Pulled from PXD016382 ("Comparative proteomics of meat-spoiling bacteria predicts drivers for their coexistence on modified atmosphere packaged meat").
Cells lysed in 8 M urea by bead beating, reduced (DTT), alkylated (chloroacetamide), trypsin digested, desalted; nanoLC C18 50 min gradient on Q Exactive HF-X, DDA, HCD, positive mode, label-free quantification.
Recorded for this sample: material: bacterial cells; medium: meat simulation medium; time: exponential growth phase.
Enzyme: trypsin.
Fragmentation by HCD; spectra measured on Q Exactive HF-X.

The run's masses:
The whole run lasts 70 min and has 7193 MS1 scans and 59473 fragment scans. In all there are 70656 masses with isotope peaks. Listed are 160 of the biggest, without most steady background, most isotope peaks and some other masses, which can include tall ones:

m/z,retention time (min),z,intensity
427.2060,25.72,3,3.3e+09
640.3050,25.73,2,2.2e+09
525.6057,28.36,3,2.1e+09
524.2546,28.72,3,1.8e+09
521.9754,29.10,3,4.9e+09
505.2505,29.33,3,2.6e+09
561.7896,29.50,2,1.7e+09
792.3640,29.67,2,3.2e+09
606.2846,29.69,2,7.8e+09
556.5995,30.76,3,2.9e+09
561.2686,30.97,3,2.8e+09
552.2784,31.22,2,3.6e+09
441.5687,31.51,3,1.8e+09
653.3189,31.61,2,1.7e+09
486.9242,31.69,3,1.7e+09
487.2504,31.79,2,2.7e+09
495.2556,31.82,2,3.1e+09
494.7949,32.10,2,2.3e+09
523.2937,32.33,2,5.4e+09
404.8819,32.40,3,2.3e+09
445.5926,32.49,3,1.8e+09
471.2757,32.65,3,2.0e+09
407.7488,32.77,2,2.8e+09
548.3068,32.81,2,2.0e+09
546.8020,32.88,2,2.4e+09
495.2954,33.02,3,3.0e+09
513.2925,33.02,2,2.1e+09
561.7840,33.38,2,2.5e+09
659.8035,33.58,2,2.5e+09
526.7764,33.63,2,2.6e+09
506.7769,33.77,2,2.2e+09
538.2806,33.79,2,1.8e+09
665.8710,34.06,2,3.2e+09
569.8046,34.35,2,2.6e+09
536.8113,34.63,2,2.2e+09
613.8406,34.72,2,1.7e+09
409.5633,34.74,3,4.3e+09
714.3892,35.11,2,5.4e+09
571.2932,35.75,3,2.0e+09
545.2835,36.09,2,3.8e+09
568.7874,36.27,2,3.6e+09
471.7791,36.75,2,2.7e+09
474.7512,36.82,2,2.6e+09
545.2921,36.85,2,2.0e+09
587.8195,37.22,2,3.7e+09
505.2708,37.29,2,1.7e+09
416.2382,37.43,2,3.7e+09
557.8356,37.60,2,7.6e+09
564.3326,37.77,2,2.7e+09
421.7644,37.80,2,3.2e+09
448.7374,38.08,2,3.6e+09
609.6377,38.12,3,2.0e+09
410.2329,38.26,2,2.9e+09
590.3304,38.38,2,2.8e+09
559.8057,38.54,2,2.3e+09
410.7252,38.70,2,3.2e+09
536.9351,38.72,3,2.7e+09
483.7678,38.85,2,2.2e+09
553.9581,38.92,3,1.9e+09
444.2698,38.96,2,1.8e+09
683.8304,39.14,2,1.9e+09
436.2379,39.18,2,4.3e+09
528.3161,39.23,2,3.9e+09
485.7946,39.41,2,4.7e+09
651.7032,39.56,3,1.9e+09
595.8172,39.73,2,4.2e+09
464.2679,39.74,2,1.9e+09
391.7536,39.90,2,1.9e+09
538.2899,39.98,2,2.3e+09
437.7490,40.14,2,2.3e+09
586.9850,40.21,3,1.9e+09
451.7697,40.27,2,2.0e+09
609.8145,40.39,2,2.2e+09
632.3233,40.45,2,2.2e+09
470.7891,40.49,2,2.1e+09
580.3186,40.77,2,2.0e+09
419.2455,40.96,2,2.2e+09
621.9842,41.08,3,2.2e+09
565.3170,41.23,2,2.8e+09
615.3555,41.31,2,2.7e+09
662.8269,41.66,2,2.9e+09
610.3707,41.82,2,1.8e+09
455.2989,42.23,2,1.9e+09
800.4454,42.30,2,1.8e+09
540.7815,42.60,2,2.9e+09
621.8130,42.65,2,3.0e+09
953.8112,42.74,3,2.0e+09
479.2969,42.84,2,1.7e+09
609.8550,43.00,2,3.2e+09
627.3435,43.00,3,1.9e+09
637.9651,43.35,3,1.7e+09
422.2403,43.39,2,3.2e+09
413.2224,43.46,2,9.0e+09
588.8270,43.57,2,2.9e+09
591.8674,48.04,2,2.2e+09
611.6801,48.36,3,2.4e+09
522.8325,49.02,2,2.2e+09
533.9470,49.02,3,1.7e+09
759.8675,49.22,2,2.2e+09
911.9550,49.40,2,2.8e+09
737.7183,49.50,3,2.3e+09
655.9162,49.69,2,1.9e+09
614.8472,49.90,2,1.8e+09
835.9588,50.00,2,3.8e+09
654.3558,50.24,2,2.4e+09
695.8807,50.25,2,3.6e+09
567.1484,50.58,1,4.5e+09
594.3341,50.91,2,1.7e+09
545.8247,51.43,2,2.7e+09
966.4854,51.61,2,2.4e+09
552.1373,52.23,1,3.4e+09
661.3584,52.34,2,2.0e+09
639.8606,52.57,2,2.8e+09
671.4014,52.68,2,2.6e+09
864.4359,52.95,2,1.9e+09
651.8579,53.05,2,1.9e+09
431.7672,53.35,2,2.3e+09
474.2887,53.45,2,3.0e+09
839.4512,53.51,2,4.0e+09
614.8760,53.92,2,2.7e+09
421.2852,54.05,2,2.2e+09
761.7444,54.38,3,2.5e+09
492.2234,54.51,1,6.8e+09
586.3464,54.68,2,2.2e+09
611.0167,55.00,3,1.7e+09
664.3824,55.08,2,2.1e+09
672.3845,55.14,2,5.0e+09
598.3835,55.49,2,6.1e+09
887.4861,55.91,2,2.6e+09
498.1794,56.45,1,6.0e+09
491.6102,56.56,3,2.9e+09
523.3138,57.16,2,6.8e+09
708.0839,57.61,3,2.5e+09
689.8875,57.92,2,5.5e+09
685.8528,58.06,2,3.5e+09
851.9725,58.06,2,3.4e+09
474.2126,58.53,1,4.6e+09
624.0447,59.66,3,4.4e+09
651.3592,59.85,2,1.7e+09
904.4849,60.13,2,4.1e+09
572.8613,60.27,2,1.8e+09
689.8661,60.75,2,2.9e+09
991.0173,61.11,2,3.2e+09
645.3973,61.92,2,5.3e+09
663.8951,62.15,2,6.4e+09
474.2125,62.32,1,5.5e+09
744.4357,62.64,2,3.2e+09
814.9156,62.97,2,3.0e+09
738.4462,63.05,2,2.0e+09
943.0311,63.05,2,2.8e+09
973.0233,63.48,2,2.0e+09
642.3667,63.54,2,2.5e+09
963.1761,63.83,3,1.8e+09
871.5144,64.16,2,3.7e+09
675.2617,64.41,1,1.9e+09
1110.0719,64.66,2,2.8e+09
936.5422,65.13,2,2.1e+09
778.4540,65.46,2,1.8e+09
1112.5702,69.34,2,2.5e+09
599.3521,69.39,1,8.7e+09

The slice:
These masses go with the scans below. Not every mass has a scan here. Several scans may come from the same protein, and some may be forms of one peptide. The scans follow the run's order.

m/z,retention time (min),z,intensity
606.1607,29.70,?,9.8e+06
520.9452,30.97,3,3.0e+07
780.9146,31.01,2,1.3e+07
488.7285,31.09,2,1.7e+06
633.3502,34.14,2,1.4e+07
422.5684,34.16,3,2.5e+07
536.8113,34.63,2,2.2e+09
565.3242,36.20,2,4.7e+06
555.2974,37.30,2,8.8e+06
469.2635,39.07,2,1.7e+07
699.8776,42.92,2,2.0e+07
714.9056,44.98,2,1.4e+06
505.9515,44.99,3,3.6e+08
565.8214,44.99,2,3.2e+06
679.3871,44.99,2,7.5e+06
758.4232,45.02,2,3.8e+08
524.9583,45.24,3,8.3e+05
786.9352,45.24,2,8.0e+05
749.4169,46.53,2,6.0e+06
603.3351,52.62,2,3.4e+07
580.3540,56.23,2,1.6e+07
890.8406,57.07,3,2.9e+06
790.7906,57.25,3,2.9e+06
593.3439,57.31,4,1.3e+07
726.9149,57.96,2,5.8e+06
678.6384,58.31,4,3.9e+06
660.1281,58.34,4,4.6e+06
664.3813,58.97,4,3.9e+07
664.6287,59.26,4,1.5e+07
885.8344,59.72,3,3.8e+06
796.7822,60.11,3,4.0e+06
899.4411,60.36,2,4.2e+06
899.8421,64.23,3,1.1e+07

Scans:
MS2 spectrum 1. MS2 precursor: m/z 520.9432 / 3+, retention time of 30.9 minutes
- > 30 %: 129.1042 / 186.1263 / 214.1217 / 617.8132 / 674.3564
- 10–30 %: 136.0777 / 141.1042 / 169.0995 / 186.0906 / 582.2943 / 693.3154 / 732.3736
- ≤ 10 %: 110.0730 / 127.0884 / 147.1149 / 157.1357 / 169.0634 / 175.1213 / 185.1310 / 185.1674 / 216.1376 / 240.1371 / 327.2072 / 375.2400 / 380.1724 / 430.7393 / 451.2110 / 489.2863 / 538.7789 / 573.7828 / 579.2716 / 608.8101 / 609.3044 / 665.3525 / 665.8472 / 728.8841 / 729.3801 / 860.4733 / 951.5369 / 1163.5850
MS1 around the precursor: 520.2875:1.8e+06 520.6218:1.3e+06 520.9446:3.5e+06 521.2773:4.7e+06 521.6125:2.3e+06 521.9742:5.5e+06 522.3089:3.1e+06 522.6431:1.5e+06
Candidates:
#1 NVLASSEKNENSLR (99%)
Protein: Transcriptional regulator CtsR (CKN69_07440, A0A7Z8D0G6)
Peaks accounted for: 157.14 [LA-CO internal], 175.12 [y1], 185.13 [LA internal], 186.13 [a2], 214.12 [b2], 327.21 [b3], 375.24 [y3], 430.74 [y7++], 489.29 [y4], 538.78 [y9++], 573.78 [y10-NH3++], 582.29 [y10++], 608.81 [y11-H2O++], 609.30 [y11-NH3++], 617.81 [y11++], 665.35 [y12-H2O++], 665.85 [y12-NH3++], 674.36 [y12++], 732.37 [y6], 860.47 [y7], 1163.59 [y10]

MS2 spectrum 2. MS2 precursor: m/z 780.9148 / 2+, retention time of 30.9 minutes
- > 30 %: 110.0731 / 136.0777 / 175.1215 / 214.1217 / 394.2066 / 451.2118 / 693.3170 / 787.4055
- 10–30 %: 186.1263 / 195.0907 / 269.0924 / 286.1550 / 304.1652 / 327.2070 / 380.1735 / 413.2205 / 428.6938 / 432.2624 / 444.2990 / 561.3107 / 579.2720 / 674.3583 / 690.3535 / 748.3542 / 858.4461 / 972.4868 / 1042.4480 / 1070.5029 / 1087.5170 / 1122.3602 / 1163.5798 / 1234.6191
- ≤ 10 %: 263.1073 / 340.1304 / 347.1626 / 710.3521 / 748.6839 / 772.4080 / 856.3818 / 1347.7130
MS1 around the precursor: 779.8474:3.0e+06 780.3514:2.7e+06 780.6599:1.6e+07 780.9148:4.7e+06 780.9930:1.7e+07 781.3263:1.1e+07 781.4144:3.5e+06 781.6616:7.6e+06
The same neutral mass as scan 1, in a different charge state and at about the same time. Shared peaks include scan 1's b2, b3, y1, y10 and y12++.
Candidates:
#1 NVLASSEKNENSLR (90%)
Protein: Transcriptional regulator CtsR (CKN69_07440, A0A7Z8D0G6)
Peaks accounted for: 175.12 [y1], 186.13 [a2], 214.12 [b2], 327.21 [b3], 674.36 [y12++], 772.41 [precursor-NH3++], 972.49 [y8-NH3], 1163.58 [y10], 1234.62 [y11], 1347.71 [y12]

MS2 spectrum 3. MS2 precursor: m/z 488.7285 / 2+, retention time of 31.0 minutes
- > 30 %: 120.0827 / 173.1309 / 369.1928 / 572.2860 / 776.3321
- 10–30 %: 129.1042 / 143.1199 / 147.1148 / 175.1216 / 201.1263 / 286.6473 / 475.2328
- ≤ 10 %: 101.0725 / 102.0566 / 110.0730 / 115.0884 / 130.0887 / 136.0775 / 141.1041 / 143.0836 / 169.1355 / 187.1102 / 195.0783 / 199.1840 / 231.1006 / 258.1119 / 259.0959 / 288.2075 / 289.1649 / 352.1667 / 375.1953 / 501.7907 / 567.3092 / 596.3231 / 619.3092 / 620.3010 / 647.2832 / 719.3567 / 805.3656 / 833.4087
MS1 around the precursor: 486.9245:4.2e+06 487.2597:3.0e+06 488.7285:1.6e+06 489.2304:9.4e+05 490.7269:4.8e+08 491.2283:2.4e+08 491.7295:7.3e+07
Candidates:
#1 TVEYDPN(-17.03)R (65%)
Protein: Large ribosomal subunit protein uL2 (rplB, A0A2R7ZTP0), if the peptide is right
Peaks accounted for: 102.06 [imm E], 136.08 [imm Y], 173.13 [a2], 175.12 [y1], 195.08 [PN(-17.03) internal], 201.13 [b2], 352.17 [y3-NH3], 369.19 [y3], 647.28 [y5], 776.33 [y6]

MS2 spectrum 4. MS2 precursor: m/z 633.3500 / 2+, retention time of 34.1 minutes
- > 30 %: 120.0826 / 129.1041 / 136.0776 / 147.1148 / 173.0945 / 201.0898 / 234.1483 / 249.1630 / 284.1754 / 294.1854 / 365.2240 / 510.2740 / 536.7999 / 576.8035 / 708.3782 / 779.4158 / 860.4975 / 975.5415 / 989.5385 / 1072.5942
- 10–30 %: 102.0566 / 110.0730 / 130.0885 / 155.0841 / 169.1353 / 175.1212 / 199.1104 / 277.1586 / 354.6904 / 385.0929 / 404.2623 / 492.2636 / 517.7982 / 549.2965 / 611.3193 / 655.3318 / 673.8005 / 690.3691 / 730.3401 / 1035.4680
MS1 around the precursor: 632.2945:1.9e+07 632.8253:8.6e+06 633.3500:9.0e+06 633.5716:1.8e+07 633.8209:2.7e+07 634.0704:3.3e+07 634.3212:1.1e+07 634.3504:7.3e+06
Candidates:
#1 LYEDEVITKR (99%)
Protein: Transcriptional regulator CtsR (CKN69_07440, A0A7Z8D0G6)
Peaks accounted for: 102.06 [imm E], 136.08 [imm Y], 175.12 [y1], 249.16 [a2], 277.16 [b2], 404.26 [y3], 576.80 [y9++], 860.50 [y7], 989.54 [y8]
Probable second peptide in the scan: AEFNDNKQNNGNIPPVAPTPEHK, charge 4, m/z 633.57; its peaks: 147.11 [y1], 201.09 [b2], 284.18 [y2], 510.27 [y4], 611.32 [y5], 708.38 [y6], 779.42 [y7], 975.54 [y9], 1072.59 [y10]

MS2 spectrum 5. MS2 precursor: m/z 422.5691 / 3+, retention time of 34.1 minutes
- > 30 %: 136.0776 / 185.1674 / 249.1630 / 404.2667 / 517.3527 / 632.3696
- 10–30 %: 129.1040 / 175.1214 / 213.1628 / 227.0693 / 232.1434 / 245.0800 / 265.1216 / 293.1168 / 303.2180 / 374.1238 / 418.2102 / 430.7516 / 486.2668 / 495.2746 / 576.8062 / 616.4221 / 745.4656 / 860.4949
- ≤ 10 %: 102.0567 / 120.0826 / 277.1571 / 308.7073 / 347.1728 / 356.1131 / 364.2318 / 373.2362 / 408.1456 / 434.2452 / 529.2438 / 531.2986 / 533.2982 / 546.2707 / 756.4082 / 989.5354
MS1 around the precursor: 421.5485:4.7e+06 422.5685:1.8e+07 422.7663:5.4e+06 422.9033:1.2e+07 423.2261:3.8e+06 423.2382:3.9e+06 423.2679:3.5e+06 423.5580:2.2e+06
Same neutral mass as scan 4, in a different charge state and at about the same time. Recurring here: scan 4's b2, y1, y3, y7, y8 and y9++.
Candidates:
#1 LYEDEVITKR (99%)
Protein: Transcriptional regulator CtsR (CKN69_07440, A0A7Z8D0G6)
Peaks accounted for: 102.06 [imm E], 136.08 [imm Y], 175.12 [y1], 185.17 [VI-CO internal], 213.16 [VI internal], 227.07 [ED-H2O internal], 245.08 [ED internal], 249.16 [a2], 265.12 [YE-CO internal], 277.16 [b2], 293.12 [YE internal], 303.22 [y2], 356.11 [EDE-H2O internal], 364.23 [y6-H2O++], 373.24 [y6++], 374.12 [EDE internal], 404.27 [y3], 408.15 [YED internal], 430.75 [y7++], 486.27 [y8-H2O++], 495.27 [y8++], 517.35 [y4], 576.81 [y9++], 616.42 [y5], 745.47 [y6], 860.49 [y7], 989.54 [y8]

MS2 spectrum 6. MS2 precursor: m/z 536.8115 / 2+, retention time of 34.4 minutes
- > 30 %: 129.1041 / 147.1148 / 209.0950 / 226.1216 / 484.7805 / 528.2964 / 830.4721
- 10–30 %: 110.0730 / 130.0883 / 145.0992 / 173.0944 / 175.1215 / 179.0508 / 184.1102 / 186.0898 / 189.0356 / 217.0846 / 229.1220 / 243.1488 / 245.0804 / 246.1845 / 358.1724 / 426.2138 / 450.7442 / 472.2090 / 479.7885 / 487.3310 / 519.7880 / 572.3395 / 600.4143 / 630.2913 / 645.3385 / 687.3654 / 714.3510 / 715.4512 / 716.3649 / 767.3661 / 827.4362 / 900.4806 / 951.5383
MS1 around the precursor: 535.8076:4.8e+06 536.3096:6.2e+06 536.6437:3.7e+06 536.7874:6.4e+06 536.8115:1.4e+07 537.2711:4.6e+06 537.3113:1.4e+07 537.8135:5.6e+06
Candidates:
#1 NKDDIAGIVK (99%)
Protein: Large ribosomal subunit protein uL2 (rplB, A0A2R7ZTP0)
Peaks accounted for: 129.10 [y1-H2O], 130.09 [y1-NH3], 147.11 [y1], 226.12 [b2-NH3], 243.15 [b2], 246.18 [y2], 479.79 [y9++], 487.33 [y5], 528.30 [precursor-NH3++], 600.41 [y6], 714.35 [b7], 715.45 [y7], 827.44 [b8], 830.47 [y8]

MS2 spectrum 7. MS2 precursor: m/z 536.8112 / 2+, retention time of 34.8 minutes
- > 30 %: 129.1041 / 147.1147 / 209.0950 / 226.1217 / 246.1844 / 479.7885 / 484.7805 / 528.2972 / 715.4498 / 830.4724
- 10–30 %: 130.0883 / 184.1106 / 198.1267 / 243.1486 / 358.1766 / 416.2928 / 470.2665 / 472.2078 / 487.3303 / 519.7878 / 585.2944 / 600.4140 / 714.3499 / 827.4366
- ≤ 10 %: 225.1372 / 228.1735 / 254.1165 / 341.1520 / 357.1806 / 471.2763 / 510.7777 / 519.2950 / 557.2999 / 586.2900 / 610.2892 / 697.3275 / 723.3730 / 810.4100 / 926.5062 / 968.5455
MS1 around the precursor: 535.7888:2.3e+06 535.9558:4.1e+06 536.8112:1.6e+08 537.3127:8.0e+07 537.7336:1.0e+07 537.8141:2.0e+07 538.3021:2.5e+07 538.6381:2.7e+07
Same precursor as scan 6 and at about the same time. Recurring here: scan 6's b8, y1, y2, y5, y6, y7, y8 and y9++.
Candidates:
#1 NKDDIAGIVK (99%)
Protein: Large ribosomal subunit protein uL2 (rplB, A0A2R7ZTP0)
Peaks accounted for: 129.10 [y1-H2O], 130.09 [y1-NH3], 147.11 [y1], 225.14 [b2-H2O], 226.12 [b2-NH3], 228.17 [y2-H2O], 243.15 [b2], 246.18 [y2], 341.15 [b3-NH3], 357.18 [DIAG internal], 358.18 [b3], 416.29 [y4], 471.28 [y9-NH3++], 479.79 [y9++], 487.33 [y5], 528.30 [precursor-NH3++], 586.29 [b5], 600.41 [y6], 697.33 [b7-NH3], 714.35 [b7], 715.45 [y7], 810.41 [b8-NH3], 827.44 [b8], 830.47 [y8], 926.51 [b9]

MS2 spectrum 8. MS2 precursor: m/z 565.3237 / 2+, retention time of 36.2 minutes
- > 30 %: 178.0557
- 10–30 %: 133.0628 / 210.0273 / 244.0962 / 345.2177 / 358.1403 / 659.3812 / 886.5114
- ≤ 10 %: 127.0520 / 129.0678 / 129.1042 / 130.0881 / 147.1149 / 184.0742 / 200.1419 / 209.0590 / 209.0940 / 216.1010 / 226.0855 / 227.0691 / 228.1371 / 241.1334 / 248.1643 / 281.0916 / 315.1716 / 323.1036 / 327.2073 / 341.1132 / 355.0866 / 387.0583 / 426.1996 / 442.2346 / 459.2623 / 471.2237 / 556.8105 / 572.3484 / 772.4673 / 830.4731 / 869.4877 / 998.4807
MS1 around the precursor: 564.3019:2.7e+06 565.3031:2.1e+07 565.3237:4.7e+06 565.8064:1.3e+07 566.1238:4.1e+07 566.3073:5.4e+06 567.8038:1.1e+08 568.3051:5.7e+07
Candidates:
#1 NK(+57.02)DDIAGIVK (25%)
#2 NKDD(+57.02)IAGIVK (5%)
#3 KQTAELGLNR (5%)
Protein: Large ribosomal subunit protein uL2 (rplB, A0A2R7ZTP0), if the peptide is right
Peaks accounted for, taking the likeliest candidate: 130.09 [y1-NH3], 147.11 [y1], 556.81 [precursor-NH3++], 830.47 [y8]

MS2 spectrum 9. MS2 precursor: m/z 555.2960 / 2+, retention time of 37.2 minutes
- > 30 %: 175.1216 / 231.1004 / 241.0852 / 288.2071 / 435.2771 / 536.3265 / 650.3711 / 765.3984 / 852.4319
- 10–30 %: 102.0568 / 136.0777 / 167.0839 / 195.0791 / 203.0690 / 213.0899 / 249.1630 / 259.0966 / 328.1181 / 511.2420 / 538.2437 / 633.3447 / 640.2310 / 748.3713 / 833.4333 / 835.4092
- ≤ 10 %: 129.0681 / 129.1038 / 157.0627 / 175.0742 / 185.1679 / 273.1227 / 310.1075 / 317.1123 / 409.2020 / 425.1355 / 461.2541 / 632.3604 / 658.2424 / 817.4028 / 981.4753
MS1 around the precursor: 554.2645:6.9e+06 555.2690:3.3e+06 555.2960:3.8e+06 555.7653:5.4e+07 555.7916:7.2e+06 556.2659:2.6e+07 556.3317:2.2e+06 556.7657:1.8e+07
Candidates:
#1 LYEDEVITK (60%)
Protein: Transcriptional regulator CtsR (CKN69_07440, A0A7Z8D0G6), if the peptide is right
Peaks accounted for: 129.10 [y1-H2O], 136.08 [imm Y], 249.16 [a2], 833.43 [y7]

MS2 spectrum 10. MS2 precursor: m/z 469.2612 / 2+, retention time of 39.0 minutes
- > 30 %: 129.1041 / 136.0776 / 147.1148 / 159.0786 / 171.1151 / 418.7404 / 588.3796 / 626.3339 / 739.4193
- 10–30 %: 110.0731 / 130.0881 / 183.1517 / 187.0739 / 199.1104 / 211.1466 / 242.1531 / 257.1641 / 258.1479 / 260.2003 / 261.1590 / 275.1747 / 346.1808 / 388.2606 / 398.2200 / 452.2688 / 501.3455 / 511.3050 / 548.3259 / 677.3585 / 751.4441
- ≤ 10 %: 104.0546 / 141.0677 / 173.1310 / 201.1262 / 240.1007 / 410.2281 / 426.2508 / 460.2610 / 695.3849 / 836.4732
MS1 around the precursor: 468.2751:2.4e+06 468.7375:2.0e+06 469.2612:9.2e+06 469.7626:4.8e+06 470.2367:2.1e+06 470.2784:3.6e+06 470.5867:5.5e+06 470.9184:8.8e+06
Candidates:
#1 DAYSIIQK (99%)
Protein: Transcriptional regulator CtsR (CKN69_07440, A0A7Z8D0G6)
Peaks accounted for: 129.10 [y1-H2O], 130.09 [y1-NH3], 136.08 [imm Y], 147.11 [y1], 159.08 [a2], 173.13 [SI-CO internal], 187.07 [b2], 201.13 [SI internal], 242.15 [IQ internal], 257.16 [y2-H2O], 258.15 [y2-NH3], 275.17 [y2], 388.26 [y3], 501.35 [y4], 588.38 [y5], 751.44 [y6]

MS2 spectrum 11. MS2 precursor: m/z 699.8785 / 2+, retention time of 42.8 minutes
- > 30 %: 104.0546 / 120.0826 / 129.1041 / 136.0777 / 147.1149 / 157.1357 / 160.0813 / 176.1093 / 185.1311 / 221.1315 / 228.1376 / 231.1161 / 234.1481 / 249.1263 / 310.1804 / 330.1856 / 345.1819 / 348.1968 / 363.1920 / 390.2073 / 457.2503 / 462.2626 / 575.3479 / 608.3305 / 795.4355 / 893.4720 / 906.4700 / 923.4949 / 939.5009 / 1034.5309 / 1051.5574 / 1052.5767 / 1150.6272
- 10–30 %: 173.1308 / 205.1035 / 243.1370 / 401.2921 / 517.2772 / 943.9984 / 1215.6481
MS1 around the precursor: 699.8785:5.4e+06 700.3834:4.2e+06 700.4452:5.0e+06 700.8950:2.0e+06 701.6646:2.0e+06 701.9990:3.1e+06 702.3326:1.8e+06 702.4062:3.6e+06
Candidates:
#1 FTVQQGYLVESK (99%)
Protein: Transcriptional regulator CtsR (CKN69_07440, A0A7Z8D0G6)
Peaks accounted for: 120.08 [imm F], 129.10 [y1-H2O], 136.08 [imm Y], 147.11 [y1], 221.13 [a2], 228.14 [VQ internal], 231.12 [b2-H2O], 234.15 [y2], 249.13 [b2], 330.19 [b3-H2O], 345.18 [y3-H2O], 348.20 [b3], 363.19 [y3], 457.25 [TVQQ internal], 462.26 [y4], 517.28 [y9-H2O++], 575.35 [y5], 795.44 [y7], 906.47 [y8-NH3], 923.49 [y8], 1034.53 [y9-NH3], 1051.56 [y9], 1150.63 [y10]

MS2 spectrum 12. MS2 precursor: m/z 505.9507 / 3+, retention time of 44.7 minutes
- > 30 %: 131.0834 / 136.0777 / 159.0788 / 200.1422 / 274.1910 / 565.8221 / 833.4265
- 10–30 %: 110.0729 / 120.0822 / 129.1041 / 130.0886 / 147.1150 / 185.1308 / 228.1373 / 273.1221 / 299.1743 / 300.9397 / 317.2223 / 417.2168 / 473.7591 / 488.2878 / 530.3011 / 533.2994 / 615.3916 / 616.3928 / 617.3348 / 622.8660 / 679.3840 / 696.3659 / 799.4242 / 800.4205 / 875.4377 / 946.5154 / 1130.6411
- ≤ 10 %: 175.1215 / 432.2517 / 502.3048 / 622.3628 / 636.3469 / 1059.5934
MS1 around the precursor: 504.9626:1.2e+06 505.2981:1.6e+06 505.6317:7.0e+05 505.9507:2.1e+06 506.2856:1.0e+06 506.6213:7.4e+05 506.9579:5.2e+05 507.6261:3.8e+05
Candidates:
#1 SANIALIHYTDGIK (99%)
Protein: Large ribosomal subunit protein uL2 (rplB, A0A2R7ZTP0)
Peaks accounted for: 110.07 [imm H], 129.10 [y1-H2O], 130.09 [y1-NH3], 131.08 [a2], 136.08 [imm Y], 147.12 [y1], 159.08 [b2], 185.13 [IA internal], 200.14 [NI-CO internal], 228.14 [NI internal], 273.12 [b3], 299.17 [ANI internal], 317.22 [y3], 417.22 [y7++], 432.25 [y4], 473.76 [y8++], 530.30 [y9++], 533.30 [y5], 565.82 [y10++], 622.36 [y11++], 622.87 [y11++ isotope], 679.38 [y12++], 696.37 [y6], 833.43 [y7], 946.52 [y8], 1059.59 [y9], 1130.64 [y10]

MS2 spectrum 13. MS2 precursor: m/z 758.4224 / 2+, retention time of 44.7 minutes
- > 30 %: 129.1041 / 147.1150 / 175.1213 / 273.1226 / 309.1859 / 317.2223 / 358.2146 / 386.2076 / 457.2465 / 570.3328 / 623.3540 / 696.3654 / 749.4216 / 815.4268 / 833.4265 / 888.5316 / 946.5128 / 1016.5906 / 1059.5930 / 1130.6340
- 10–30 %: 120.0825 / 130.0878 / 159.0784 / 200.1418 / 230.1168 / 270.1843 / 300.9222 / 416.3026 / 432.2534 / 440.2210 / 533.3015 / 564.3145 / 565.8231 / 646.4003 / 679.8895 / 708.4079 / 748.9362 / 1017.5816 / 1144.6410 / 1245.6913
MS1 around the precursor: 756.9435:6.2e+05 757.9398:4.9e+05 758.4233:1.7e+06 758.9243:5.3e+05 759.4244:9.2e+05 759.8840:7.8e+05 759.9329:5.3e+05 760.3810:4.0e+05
Same neutral mass as scan 12, at another charge and at about the same time. Recurring here: that scan's y4, y5, y6, y7, y8, y9, y10 and y10++.
Candidates:
#1 SANIALIHYTDGIK (99%)
Protein: Large ribosomal subunit protein uL2 (rplB, A0A2R7ZTP0)
Peaks accounted for: 129.10 [y1-H2O], 130.09 [y1-NH3], 147.12 [y1], 159.08 [b2], 273.12 [b3], 317.22 [y3], 358.21 [a4], 386.21 [b4], 432.25 [y4], 440.22 [b5-NH3], 457.25 [b5], 533.30 [y5], 565.82 [y10++], 570.33 [b6], 696.37 [y6], 749.42 [precursor-H2O++], 833.43 [y7], 946.51 [y8], 1059.59 [y9], 1130.63 [y10]

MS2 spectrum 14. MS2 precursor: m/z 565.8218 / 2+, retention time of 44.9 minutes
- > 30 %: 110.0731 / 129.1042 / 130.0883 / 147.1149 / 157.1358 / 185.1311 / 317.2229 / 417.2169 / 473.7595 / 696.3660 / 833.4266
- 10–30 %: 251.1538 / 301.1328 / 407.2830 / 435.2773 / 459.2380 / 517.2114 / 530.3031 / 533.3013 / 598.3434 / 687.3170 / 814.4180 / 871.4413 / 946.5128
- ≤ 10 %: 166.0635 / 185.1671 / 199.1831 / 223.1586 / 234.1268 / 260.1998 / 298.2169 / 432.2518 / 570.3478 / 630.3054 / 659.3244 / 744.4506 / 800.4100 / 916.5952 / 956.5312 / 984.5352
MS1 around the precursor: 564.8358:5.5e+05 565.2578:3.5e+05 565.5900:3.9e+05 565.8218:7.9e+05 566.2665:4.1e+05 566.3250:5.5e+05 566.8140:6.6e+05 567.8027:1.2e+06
Relative to scan 13, this peptide measures about 385.20 Da lighter. The two peak together, so the shorter may have broken off the longer in the ion source. The peaks in common include scan 13's y1, y3, y4, y5, y6, y7 and y8. Moved by the same mass: that scan's b6 to 185.13 (b2 here).
Candidates:
#1 ALIHYTDGIK (99%)
Protein: Large ribosomal subunit protein uL2 (rplB, A0A2R7ZTP0)
Peaks accounted for: 110.07 [imm H], 129.10 [y1-H2O], 130.09 [y1-NH3], 147.11 [y1], 157.14 [a2], 185.13 [b2], 223.16 [IH-CO internal], 251.15 [IH internal], 260.20 [y2], 298.22 [b3], 301.13 [HY internal], 317.22 [y3], 407.28 [a4], 417.22 [y7++], 432.25 [y4], 435.28 [b4], 473.76 [y8++], 517.21 [HYTD internal], 530.30 [y9++], 533.30 [y5], 570.35 [a5], 598.34 [b5], 696.37 [y6], 814.42 [b7], 833.43 [y7], 871.44 [b8], 946.51 [y8], 956.53 [a9], 984.54 [b9]

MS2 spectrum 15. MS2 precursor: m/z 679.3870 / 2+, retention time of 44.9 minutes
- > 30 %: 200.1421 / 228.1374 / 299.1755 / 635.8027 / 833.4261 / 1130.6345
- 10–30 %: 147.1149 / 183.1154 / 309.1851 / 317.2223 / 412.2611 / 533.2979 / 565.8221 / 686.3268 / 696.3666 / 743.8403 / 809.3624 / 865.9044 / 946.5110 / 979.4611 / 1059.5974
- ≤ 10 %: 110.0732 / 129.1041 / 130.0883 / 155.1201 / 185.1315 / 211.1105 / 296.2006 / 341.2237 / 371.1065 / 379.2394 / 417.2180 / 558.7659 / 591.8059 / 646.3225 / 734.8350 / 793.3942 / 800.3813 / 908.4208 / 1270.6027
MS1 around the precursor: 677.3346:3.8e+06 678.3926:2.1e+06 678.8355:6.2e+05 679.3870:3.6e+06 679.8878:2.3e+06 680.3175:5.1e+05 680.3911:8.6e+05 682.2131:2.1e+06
Relative to scan 13, the neutral mass is about 158.07 Da lighter. The two peak together, so the shorter may have broken off the longer in the ion source. Shared peaks include scan 13's y3, y5, y6, y7, y8, y9, y10 and y10++. Shifted by that mass: that scan's b4 to 228.14 (b2 here), b5 to 299.18 (b3 here), b6 to 412.26 (b4 here).
Candidates:
#1 NIALIHYTDGIK (99%)
Protein: Large ribosomal subunit protein uL2 (rplB, A0A2R7ZTP0)
Peaks accounted for: 110.07 [imm H], 129.10 [y1-H2O], 130.09 [y1-NH3], 147.11 [y1], 185.13 [IA internal], 200.14 [a2], 211.11 [b2-NH3], 228.14 [b2], 299.18 [b3], 317.22 [y3], 412.26 [b4], 417.22 [y7++], 533.30 [y5], 565.82 [y10++], 696.37 [y6], 833.43 [y7], 946.51 [y8], 1059.60 [y9], 1130.63 [y10]

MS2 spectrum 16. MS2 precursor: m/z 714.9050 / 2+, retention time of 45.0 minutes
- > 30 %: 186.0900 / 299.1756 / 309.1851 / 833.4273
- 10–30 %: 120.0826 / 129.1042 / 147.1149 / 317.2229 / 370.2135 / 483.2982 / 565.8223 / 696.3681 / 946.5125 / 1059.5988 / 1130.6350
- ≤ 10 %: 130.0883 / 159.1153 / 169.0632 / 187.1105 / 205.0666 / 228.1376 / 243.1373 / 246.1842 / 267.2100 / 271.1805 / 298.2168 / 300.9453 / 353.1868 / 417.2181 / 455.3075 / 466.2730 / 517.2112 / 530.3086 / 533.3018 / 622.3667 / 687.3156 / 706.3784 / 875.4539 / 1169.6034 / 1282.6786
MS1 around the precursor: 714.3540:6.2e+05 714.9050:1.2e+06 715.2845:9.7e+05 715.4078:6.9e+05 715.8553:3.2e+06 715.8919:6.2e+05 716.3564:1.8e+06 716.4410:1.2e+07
Compared with scan 15, this peptide measures about 71.04 Da heavier. The two peak together, so the shorter may have broken off the longer in the ion source. The peaks in common include scan 15's y5, y6, y7, y7++, y8, y9, y10 and y10++. Moved by the same mass: that scan's b2 to 299.18 (b3 here), b3 to 370.21 (b4 here), b4 to 483.30 (b5 here).
Candidates:
#1 ANIALIHYTDGIK (99%)
Protein: Large ribosomal subunit protein uL2 (rplB, A0A2R7ZTP0)
Peaks accounted for: 129.10 [y1-H2O], 130.09 [y1-NH3], 147.11 [y1], 169.06 [b2-NH3], 186.09 [b2], 228.14 [NI internal], 271.18 [a3], 298.22 [IAL internal], 299.18 [b3], 317.22 [y3], 353.19 [b4-NH3], 370.21 [b4], 417.22 [y7++], 455.31 [a5], 466.27 [b5-NH3], 483.30 [b5], 517.21 [HYTD internal], 533.30 [y5], 565.82 [y10++], 622.37 [y11++], 696.37 [y6], 833.43 [y7], 946.51 [y8], 1059.60 [y9], 1130.64 [y10], 1169.60 [b11]

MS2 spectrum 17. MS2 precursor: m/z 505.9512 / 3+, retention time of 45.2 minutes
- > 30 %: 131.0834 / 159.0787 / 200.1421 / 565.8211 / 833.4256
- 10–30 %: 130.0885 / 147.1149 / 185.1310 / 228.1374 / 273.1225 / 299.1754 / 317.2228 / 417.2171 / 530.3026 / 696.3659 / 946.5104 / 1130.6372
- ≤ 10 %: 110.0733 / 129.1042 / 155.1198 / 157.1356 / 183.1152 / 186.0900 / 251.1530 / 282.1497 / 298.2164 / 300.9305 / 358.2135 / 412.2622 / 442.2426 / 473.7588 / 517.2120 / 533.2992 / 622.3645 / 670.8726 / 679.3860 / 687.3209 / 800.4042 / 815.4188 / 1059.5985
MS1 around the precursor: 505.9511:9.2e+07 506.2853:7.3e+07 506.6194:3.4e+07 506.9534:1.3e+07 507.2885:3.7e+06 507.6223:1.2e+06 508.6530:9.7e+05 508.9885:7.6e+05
Same precursor as scan 12 and at about the same time. The peaks in common include scan 12's y8, y8++, y9, y9++, y10, y10++, y11++ and y12++.
Candidates:
#1 SANIALIHYTDGIK (99%)
Protein: Large ribosomal subunit protein uL2 (rplB, A0A2R7ZTP0)
Peaks accounted for: 110.07 [imm H], 129.10 [y1-H2O], 130.09 [y1-NH3], 131.08 [a2], 147.11 [y1], 157.14 [IA-CO internal], 159.08 [b2], 185.13 [IA internal], 186.09 [AN internal], 200.14 [NI-CO internal], 228.14 [NI internal], 251.15 [IH internal], 273.12 [b3], 298.22 [IAL internal], 299.18 [ANI internal], 317.22 [y3], 412.26 [NIAL internal], 417.22 [y7++], 473.76 [y8++], 517.21 [HYTD internal], 530.30 [y9++], 533.30 [y5], 565.82 [y10++], 622.36 [y11++], 670.87 [y12-NH3++], 679.39 [y12++], 696.37 [y6], 815.42 [y7-H2O], 833.43 [y7], 946.51 [y8], 1059.60 [y9], 1130.64 [y10]

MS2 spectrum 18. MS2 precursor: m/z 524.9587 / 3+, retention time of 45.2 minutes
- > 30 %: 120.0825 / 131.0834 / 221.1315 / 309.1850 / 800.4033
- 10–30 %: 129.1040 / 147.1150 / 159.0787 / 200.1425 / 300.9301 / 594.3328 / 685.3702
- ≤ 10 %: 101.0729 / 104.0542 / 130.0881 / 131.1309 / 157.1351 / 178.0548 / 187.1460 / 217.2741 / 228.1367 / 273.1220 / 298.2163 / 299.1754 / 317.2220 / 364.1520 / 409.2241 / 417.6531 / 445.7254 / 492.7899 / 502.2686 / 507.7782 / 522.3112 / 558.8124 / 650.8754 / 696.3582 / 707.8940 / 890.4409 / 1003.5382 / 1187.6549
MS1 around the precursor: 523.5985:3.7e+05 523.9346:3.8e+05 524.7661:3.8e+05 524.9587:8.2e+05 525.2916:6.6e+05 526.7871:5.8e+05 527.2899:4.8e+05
Relative to scan 17, the neutral mass is about 57.02 Da heavier. Shared peaks include scan 17's b2, b3, y1, y3 and y6. Shifted by that mass, divided by the ion's charge: that scan's y7 to 890.44, y7++ to 445.73, y8 to 1003.54, y8++ to 502.27, y9++ to 558.81.
Candidates:
#1 SANIALIH(+57.02)YTDGIK (90%)
Protein: Large ribosomal subunit protein uL2 (rplB, A0A2R7ZTP0)
Peaks accounted for: 129.10 [y1-H2O], 130.09 [y1-NH3], 131.08 [a2], 147.12 [y1], 159.08 [b2], 273.12 [b3], 298.22 [IAL internal], 299.18 [ANI internal], 317.22 [y3], 445.73 [y7++], 502.27 [y8++], 558.81 [y9++], 594.33 [y10++], 650.88 [y11++], 696.36 [y6], 707.89 [y12++], 890.44 [y7], 1003.54 [y8], 1187.65 [y10]

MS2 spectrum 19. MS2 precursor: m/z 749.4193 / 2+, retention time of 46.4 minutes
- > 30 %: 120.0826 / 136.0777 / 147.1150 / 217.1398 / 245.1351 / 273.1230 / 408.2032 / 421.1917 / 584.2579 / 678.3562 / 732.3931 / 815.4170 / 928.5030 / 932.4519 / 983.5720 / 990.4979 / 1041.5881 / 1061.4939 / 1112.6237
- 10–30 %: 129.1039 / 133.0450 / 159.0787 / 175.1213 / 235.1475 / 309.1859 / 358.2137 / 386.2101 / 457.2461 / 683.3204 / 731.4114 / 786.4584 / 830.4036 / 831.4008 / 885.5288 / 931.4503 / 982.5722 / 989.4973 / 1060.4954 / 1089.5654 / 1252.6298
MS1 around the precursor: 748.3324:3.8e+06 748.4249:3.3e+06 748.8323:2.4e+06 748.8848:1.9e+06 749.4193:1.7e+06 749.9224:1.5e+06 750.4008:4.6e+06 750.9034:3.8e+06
Candidates:
#1 SANIALIHYTD(-18.01)GIK (45%)
#2 SANIALIHYT(-18.01)DGIK (40%)
Protein: Large ribosomal subunit protein uL2 (rplB, A0A2R7ZTP0)
Peaks accounted for, taking the likeliest candidate: 129.10 [y1-H2O], 136.08 [imm Y], 147.12 [y1], 159.08 [b2], 273.12 [b3], 358.21 [a4], 386.21 [b4], 457.25 [b5], 678.36 [y6], 815.42 [y7], 928.50 [y8], 1041.59 [y9], 1112.62 [y10]

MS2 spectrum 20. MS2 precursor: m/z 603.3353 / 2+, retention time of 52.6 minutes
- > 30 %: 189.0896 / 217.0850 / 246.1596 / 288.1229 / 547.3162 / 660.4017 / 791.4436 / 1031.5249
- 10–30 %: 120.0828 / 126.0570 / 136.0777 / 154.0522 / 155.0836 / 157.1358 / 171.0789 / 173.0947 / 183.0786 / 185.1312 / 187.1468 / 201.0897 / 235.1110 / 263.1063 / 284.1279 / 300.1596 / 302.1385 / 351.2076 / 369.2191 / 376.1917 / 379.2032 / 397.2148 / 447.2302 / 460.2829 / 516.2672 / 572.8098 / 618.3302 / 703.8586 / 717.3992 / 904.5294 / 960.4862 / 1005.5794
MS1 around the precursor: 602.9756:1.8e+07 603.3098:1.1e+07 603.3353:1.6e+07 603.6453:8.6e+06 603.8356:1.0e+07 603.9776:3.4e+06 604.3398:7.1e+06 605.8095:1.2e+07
Candidates:
#1 EATLMLSALEK (99%)
Protein: Transcriptional regulator CtsR (CKN69_07440, A0A7Z8D0G6)
Peaks accounted for: 173.09 [a2], 183.08 [b2-H2O], 201.09 [b2], 284.13 [b3-H2O], 302.14 [b3], 397.21 [b4-H2O], 460.28 [y4], 547.32 [y5], 660.40 [y6], 791.44 [y7], 904.53 [y8], 1005.58 [y9]
Probable second peptide in the scan: SEAIDFIANEVKEDAR, charge 3, m/z 602.97; its peaks: 217.09 [b2], 246.16 [y2], 288.12 [b3], 618.33 [y5], 717.40 [y6], 960.49 [y8], 1031.52 [y9]

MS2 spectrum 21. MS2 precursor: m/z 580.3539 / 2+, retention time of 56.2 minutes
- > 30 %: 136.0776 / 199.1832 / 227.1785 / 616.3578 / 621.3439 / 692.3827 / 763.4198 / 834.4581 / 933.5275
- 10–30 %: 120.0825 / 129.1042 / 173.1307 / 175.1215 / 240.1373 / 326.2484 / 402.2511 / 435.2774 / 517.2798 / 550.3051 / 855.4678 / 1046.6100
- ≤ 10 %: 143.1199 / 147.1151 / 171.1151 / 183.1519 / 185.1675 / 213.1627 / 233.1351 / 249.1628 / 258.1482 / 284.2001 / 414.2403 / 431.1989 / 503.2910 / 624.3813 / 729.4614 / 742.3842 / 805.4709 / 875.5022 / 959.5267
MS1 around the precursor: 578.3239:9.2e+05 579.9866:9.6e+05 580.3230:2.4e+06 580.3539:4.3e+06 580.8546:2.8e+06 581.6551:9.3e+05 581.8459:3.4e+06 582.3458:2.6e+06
Candidates:
#1 ILVAFVDNLR (99%)
Protein: Transcriptional regulator CtsR (CKN69_07440, A0A7Z8D0G6)
Peaks accounted for: 120.08 [imm F], 143.12 [VA-CO internal], 171.12 [VA internal], 175.12 [y1], 185.17 [LV-CO internal], 199.18 [a2], 213.16 [LV internal], 227.18 [b2], 284.20 [LVA internal], 326.25 [b3], 402.25 [y3], 517.28 [y4], 763.42 [y6], 834.46 [y7], 855.47 [b8-NH3], 933.53 [y8], 1046.61 [y9]

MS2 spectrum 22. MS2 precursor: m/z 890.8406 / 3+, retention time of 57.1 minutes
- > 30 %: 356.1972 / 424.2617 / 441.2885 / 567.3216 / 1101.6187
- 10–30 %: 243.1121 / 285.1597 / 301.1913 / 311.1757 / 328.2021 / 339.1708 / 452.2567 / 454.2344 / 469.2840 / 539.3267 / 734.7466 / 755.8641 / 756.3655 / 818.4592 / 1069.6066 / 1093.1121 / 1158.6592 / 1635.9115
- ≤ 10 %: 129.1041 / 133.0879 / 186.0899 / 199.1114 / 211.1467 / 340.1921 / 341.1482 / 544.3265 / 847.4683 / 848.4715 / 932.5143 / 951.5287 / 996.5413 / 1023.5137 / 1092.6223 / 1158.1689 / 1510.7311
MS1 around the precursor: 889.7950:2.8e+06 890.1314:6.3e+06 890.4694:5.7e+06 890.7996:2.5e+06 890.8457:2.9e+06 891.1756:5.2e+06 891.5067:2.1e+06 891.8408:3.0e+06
Candidates:
#1 IGNALPLENIPVGTVIHNIEM(+15.99)KPGK (90%)
Protein: Large ribosomal subunit protein uL2 (rplB, A0A2R7ZTP0)
Peaks accounted for: 129.10 [y1-H2O], 186.09 [NA internal], 211.15 [LP internal], 243.11 [GNA internal], 285.16 [b3], 301.19 [y3], 328.20 [a4], 339.17 [b4-NH3], 340.19 [PLE internal], 356.20 [b4], 424.26 [NIPV internal], 441.29 [a5], 452.26 [b5-NH3], 454.23 [PLEN internal], 469.28 [b5], 567.32 [PLENI internal], 818.46 [y7], 996.54 [y18++], 1093.11 [y20-NH3++], 1101.62 [y20++], 1158.17 [y21++], 1635.91 [y15]

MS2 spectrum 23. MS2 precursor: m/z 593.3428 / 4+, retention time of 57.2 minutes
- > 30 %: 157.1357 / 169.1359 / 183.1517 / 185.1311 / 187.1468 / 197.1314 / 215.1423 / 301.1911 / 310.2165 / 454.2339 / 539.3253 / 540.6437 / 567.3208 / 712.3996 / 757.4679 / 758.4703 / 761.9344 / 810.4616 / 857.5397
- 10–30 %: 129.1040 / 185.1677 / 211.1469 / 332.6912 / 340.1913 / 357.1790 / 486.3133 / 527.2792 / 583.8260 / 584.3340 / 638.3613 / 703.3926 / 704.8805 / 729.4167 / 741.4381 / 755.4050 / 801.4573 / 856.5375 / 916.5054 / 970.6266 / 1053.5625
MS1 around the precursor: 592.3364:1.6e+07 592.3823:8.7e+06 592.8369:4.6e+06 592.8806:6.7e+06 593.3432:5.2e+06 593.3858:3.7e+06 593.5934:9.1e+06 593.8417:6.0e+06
Candidates:
#1 ALPLENIPVGTVIHNIEMKPGK (90%)
Protein: Large ribosomal subunit protein uL2 (rplB, A0A2R7ZTP0)
Peaks accounted for: 129.10 [y1-H2O], 157.14 [a2], 169.14 [PV-CO internal], 183.15 [LP-CO internal], 185.13 [b2], 197.13 [PV internal], 211.15 [LP internal], 301.19 [y3], 310.22 [IPV internal], 340.19 [PLE internal], 357.18 [LEN internal], 454.23 [PLEN internal], 540.64 [y15+++], 567.32 [PLENI internal], 583.83 [y10++], 638.36 [b6], 703.39 [y13-H2O++], 712.40 [y13++], 729.42 [y20+++], 761.93 [y14++], 801.46 [y15-H2O++], 810.46 [y15++], 916.51 [y8], 1053.56 [y9]

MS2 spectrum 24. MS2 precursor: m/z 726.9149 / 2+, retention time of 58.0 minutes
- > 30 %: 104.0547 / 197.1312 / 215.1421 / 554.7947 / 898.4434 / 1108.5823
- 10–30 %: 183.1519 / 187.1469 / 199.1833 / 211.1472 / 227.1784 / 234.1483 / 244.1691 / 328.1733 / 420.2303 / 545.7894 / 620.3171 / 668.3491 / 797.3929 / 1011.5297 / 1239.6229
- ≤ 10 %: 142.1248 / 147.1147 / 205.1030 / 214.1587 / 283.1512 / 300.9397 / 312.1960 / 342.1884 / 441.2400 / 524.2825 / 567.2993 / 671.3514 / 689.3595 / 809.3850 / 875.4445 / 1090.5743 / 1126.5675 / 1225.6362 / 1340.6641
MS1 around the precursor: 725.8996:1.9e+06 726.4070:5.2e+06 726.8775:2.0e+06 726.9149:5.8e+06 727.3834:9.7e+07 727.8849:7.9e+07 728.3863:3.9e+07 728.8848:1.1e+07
Candidates:
#1 ILVAFVDNLRYE selected as M+1 (30%)
Protein: Transcriptional regulator CtsR (CKN69_07440, A0A7Z8D0G6), if the peptide is right
Peaks accounted for: 199.18 [a2], 227.18 [b2], 809.39 [y6], 1126.57 [y9], 1225.64 [y10]

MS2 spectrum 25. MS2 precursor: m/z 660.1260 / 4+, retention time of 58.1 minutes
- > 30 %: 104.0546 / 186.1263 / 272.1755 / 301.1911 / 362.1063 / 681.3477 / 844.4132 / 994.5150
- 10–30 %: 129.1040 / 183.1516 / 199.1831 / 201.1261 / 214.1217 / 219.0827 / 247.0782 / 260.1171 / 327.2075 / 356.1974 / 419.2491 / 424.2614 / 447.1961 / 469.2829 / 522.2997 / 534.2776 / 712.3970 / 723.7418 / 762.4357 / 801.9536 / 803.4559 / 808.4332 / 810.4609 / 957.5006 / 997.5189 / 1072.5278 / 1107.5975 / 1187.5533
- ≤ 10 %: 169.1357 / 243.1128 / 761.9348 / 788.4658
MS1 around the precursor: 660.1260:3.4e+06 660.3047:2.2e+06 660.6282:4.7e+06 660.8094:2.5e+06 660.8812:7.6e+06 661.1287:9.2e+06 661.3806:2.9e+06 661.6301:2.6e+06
Candidates:
#1 IGNALPLEN(-17.03)IPVGTVIHNIEMKPGK (35%)
Protein: Large ribosomal subunit protein uL2 (rplB, A0A2R7ZTP0), if the peptide is right
Peaks accounted for: 104.05 [imm M], 129.10 [y1-H2O], 186.13 [y2-H2O], 301.19 [y3], 356.20 [b4], 469.28 [b5], 712.40 [y13++], 723.74 [y20+++], 761.93 [y14++], 762.44 [y14++ isotope], 801.95 [y15-NH3++], 810.46 [y15++]

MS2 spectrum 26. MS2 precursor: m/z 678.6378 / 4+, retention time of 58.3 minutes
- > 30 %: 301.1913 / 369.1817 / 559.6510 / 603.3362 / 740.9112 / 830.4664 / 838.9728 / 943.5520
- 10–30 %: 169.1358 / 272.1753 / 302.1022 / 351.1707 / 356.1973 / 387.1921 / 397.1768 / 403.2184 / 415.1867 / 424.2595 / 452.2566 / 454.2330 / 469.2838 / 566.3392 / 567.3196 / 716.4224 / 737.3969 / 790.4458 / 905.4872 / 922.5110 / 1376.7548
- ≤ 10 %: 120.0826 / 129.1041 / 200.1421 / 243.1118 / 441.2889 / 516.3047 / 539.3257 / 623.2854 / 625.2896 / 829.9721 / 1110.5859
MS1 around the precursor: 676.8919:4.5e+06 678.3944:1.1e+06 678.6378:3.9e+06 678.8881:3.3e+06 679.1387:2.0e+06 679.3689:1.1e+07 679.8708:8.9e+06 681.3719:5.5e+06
Candidates:
#1 IGNALPLENIPVGTVIH(+57.02)NIEMKPGK (20%)
#2 IGNALPLENIPVGTVIHNIEMK(+57.02)PGK (10%)
#3 IGNALPLENIPVGTVIHNIEM(+57.02)KPGK (10%)
Protein: Large ribosomal subunit protein uL2 (rplB, A0A2R7ZTP0), if the peptide is right
Peaks accounted for, taking the likeliest candidate: 129.10 [y1-H2O], 243.11 [GNA internal], 301.19 [y3], 356.20 [b4], 424.26 [NIPV internal], 441.29 [a5], 452.26 [b5-NH3], 454.23 [PLEN internal], 469.28 [b5], 559.65 [y15+++], 566.34 [b6], 567.32 [PLENI internal], 603.34 [y10-H2O++], 740.91 [y13++], 790.45 [y14++], 829.97 [y15-H2O++], 830.47 [y15-NH3++], 838.97 [y15++], 905.49 [b9-NH3], 922.51 [b9], 1110.59 [y9]

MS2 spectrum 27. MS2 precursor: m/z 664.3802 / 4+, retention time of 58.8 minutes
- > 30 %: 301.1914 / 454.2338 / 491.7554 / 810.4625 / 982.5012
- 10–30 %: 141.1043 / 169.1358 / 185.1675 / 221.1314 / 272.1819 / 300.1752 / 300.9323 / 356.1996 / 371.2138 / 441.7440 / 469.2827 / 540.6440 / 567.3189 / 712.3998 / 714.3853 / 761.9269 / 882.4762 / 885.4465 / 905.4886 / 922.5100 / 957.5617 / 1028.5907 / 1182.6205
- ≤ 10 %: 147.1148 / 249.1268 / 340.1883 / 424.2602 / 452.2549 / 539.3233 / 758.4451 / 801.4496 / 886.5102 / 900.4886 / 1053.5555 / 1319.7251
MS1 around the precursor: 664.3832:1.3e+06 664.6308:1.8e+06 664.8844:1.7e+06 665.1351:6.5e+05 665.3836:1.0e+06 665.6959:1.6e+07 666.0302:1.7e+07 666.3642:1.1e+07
Relative to scan 22, the neutral mass is about 16.01 Da lighter. Shared peaks include scan 22's b4, b5 and y3.
Candidates:
#1 IGNALPLENIPVGTVIHNIEMKPGK (90%)
Protein: Large ribosomal subunit protein uL2 (rplB, A0A2R7ZTP0)
Peaks accounted for: 147.11 [y1], 301.19 [y3], 356.20 [b4], 424.26 [NIPV internal], 452.25 [b5-NH3], 454.23 [PLEN internal], 469.28 [b5], 540.64 [y15+++], 567.32 [PLENI internal], 712.40 [y13++], 801.45 [y15-H2O++], 810.46 [y15++], 905.49 [b9-NH3], 922.51 [b9]

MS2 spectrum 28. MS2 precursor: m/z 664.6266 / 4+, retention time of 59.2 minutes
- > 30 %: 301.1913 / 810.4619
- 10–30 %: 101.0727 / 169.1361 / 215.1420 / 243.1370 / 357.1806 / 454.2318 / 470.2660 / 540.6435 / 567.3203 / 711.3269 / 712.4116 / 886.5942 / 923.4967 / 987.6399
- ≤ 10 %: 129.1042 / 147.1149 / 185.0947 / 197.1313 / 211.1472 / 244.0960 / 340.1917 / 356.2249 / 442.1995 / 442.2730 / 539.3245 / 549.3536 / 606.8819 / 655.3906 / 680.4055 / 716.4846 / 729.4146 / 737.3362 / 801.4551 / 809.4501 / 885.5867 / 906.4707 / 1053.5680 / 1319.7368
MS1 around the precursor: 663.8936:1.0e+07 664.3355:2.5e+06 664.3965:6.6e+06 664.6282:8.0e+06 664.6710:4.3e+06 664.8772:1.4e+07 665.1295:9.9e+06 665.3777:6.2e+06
Against scan 27, the neutral mass is about 0.99 Da heavier. Recurring here: scan 27's y1, y3, y15++ and y15+++. Moved by the same mass: that scan's b4 to 357.18, b5 to 470.27, b9 to 923.50.
Candidates:
#1 IGN(+0.98)ALPLENIPVGTVIHNIEMKPGK (85%)
Protein: Large ribosomal subunit protein uL2 (rplB, A0A2R7ZTP0)
Peaks accounted for: 129.10 [y1-H2O], 147.11 [y1], 169.14 [PV-CO internal], 197.13 [PV internal], 211.15 [LP internal], 215.14 [LE-CO internal], 243.14 [LE internal], 244.10 [EN internal], 301.19 [y3], 340.19 [PLE internal], 357.18 [b4], 442.27 [a5], 470.27 [b5], 539.32 [a6], 540.64 [y15+++], 567.32 [b6], 680.41 [b7], 729.41 [y20+++], 801.46 [y15-H2O++], 809.45 [b8], 810.46 [y15++], 906.47 [b9-NH3], 923.50 [b9], 1053.57 [y9]

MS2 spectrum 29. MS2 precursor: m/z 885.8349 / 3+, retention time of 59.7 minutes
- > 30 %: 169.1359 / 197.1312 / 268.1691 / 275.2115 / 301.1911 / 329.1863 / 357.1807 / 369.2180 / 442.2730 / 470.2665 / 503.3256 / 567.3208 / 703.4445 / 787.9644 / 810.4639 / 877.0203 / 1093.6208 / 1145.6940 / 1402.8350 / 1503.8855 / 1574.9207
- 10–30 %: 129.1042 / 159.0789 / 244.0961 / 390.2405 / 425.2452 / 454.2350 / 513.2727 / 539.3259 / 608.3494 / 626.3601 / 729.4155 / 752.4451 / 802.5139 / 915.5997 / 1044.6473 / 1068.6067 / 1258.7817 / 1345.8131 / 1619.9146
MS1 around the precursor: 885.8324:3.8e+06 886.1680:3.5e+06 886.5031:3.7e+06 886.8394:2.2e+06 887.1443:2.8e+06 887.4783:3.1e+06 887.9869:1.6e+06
Same neutral mass as scan 28, in a different charge state. Shared peaks include that scan's b4, b5, b6, y3 and y15++.
Candidates:
#1 IGN(+0.98)ALPLENIPVGTVIHNIEMKPGK (55%)
Protein: Large ribosomal subunit protein uL2 (rplB, A0A2R7ZTP0), if the peptide is right
Peaks accounted for: 129.10 [y1-H2O], 244.10 [GN(+0.98)A internal], 301.19 [y3], 329.19 [a4], 357.18 [b4], 442.27 [a5], 454.24 [PLEN internal], 470.27 [b5], 539.33 [a6], 567.32 [b6], 810.46 [y15++], 1093.62 [y20++], 1619.91 [y15]

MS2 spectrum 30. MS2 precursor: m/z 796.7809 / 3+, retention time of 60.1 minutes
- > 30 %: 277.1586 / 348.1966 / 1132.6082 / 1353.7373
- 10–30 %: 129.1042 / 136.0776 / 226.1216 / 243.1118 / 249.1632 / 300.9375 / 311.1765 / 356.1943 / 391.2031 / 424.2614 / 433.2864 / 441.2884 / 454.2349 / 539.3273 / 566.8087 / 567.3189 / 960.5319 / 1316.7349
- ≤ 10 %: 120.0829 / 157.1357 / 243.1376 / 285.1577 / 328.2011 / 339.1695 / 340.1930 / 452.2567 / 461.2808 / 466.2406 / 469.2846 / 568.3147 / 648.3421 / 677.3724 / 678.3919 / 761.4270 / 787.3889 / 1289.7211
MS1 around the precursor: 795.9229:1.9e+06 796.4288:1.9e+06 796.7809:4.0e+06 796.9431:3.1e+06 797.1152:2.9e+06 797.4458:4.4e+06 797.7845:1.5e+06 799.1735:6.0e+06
Against scan 22, the neutral mass is about 282.18 Da lighter. Recurring here: scan 22's b3, b4 and b5. Shifted by that mass, divided by the ion's charge: that scan's y15 to 1353.74 (y12 here), y20++ to 960.53 (y17++ here).
Candidates:
#1 IGNALPLENIPVGTVIHNIEM(+15.99)K (55%)
Protein: Large ribosomal subunit protein uL2 (rplB, A0A2R7ZTP0), if the peptide is right
Peaks accounted for: 129.10 [y1-H2O], 285.16 [b3], 328.20 [a4], 339.17 [b4-NH3], 356.19 [b4], 441.29 [a5], 452.26 [b5-NH3], 469.28 [b5], 677.37 [y12++], 787.39 [y6], 960.53 [y17++], 1353.74 [y12]

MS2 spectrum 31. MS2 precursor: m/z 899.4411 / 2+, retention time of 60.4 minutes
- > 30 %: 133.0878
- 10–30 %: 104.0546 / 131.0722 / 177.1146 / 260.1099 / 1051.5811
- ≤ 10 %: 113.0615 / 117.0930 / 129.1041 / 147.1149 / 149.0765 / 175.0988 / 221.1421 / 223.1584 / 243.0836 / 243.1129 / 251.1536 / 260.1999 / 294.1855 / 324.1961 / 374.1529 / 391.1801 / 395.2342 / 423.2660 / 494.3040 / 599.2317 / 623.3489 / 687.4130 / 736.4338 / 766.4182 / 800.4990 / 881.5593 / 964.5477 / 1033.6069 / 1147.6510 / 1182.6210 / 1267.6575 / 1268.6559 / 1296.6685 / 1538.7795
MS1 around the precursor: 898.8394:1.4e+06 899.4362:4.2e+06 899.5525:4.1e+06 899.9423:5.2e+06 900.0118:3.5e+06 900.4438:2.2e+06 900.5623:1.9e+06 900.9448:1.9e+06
Candidates:
#1 MQNQNMSDIIEAYLK (99%)
Protein: Transcriptional regulator CtsR (CKN69_07440, A0A7Z8D0G6)
Peaks accounted for: 104.05 [imm M], 129.10 [y1-H2O], 147.11 [y1], 243.08 [b2-NH3], 260.11 [b2], 260.20 [y2], 374.15 [b3], 423.27 [y3], 494.30 [y4], 599.23 [b5-NH3], 623.35 [y5], 736.43 [y6], 964.55 [y8], 1051.58 [y9], 1182.62 [y10], 1296.67 [y11], 1538.78 [y13]

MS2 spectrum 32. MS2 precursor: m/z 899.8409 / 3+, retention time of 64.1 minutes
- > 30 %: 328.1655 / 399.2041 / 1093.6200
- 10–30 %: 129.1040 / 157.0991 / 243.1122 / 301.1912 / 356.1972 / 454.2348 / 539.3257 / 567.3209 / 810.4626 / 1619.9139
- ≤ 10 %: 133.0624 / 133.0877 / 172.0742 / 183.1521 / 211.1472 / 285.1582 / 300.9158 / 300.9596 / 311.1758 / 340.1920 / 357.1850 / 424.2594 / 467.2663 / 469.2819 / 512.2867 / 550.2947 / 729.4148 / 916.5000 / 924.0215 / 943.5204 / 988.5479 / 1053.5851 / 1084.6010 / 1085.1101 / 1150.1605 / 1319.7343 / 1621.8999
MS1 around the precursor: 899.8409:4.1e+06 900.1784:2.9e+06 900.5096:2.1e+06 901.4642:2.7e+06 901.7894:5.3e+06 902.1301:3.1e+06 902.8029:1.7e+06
Candidates:
#1 (+43.01)-IGNALPLENIPVGTVIHNIEMKPGK (40%)
Protein: Large ribosomal subunit protein uL2 (rplB, A0A2R7ZTP0), if the peptide is right
Peaks accounted for: 129.10 [a1], 157.10 [b1], 172.07 [GN internal], 183.15 [LP-CO internal], 211.15 [LP internal], 243.11 [GNA internal], 301.19 [y3], 328.17 [b3], 340.19 [PLE internal], 356.20 [GNAL internal], 399.20 [b4], 424.26 [NIPV internal], 454.23 [PLEN internal], 512.29 [b5], 567.32 [PLENI internal], 810.46 [y15++], 916.50 [y8], 924.02 [y17++], 988.55 [y18++], 1085.11 [y20-NH3++], 1093.62 [y20++], 1150.16 [y21++], 1619.91 [y15]

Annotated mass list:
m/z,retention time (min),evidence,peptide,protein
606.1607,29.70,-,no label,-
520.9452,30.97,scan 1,NVLASSEKNENSLR,Transcriptional regulator CtsR (A0A7Z8D0G6)
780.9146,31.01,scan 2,NVLASSEKNENSLR,Transcriptional regulator CtsR (A0A7Z8D0G6)
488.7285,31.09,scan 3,TVEYDPN(-17.03)R (uncertain),"rplB, if the peptide is right"
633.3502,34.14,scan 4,LYEDEVITKR,Transcriptional regulator CtsR (A0A7Z8D0G6)
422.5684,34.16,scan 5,LYEDEVITKR,Transcriptional regulator CtsR (A0A7Z8D0G6)
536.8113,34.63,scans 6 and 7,NKDDIAGIVK,rplB
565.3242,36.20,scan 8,NK(+57.02)DDIAGIVK (only a guess),"rplB, if the peptide is right"
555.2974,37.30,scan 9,LYEDEVITK (uncertain),"Transcriptional regulator CtsR (A0A7Z8D0G6), if the peptide is right"
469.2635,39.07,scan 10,DAYSIIQK,Transcriptional regulator CtsR (A0A7Z8D0G6)
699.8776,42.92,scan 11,FTVQQGYLVESK,Transcriptional regulator CtsR (A0A7Z8D0G6)
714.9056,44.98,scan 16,ANIALIHYTDGIK,rplB
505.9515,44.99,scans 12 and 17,SANIALIHYTDGIK,rplB
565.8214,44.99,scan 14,ALIHYTDGIK,rplB
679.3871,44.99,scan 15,NIALIHYTDGIK,rplB
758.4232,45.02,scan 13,SANIALIHYTDGIK,rplB
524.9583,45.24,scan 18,SANIALIH(+57.02)YTDGIK,rplB
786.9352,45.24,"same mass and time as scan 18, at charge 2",SANIALIH(+57.02)YTDGIK,rplB
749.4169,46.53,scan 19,SANIALIHYTD(-18.01)GIK (site uncertain),rplB
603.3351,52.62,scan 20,EATLMLSALEK,Transcriptional regulator CtsR (A0A7Z8D0G6)
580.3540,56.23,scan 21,ILVAFVDNLR,Transcriptional regulator CtsR (A0A7Z8D0G6)
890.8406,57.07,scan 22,IGNALPLENIPVGTVIHNIEM(+15.99)KPGK,rplB
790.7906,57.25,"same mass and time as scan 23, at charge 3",ALPLENIPVGTVIHNIEMKPGK,rplB
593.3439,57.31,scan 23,ALPLENIPVGTVIHNIEMKPGK,rplB
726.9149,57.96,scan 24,ILVAFVDNLRYE selected as M+1 (only a guess),"Transcriptional regulator CtsR (A0A7Z8D0G6), if the peptide is right"
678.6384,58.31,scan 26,IGNALPLENIPVGTVIH(+57.02)NIEMKPGK (only a guess),"rplB, if the peptide is right"
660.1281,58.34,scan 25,IGNALPLEN(-17.03)IPVGTVIHNIEMKPGK (only a guess),"rplB, if the peptide is right"
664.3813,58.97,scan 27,IGNALPLENIPVGTVIHNIEMKPGK,rplB
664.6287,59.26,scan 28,IGN(+0.98)ALPLENIPVGTVIHNIEMKPGK,rplB
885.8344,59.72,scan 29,IGN(+0.98)ALPLENIPVGTVIHNIEMKPGK (uncertain),"rplB, if the peptide is right"
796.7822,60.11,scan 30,IGNALPLENIPVGTVIHNIEM(+15.99)K (uncertain),"rplB, if the peptide is right"
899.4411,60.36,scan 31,MQNQNMSDIIEAYLK,Transcriptional regulator CtsR (A0A7Z8D0G6)
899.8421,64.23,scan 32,(+43.01)-IGNALPLENIPVGTVIHNIEMKPGK (only a guess),"rplB, if the peptide is right"

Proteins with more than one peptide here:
- Scans 1, 2, 4, 5, 10, 11, 20, 21 and 31: 7 peptides of Transcriptional regulator CtsR (CKN69_07440, A0A7Z8D0G6). These scans cover residues 1-15, 50-61, 97-139 and 142-151 of its 153 residues. Scans 9 and 24 may belong here too.
- Scans 6, 7, 12, 13, 14, 15, 16, 17, 18, 19, 22, 23, 27 and 28: 7 peptides of Large ribosomal subunit protein uL2 (rplB, A0A2R7ZTP0). These scans cover residues 70-79, 88-101 and 126-150 of its 277 residues. Scans 3, 8, 25, 26, 29, 30 and 32 may belong here too.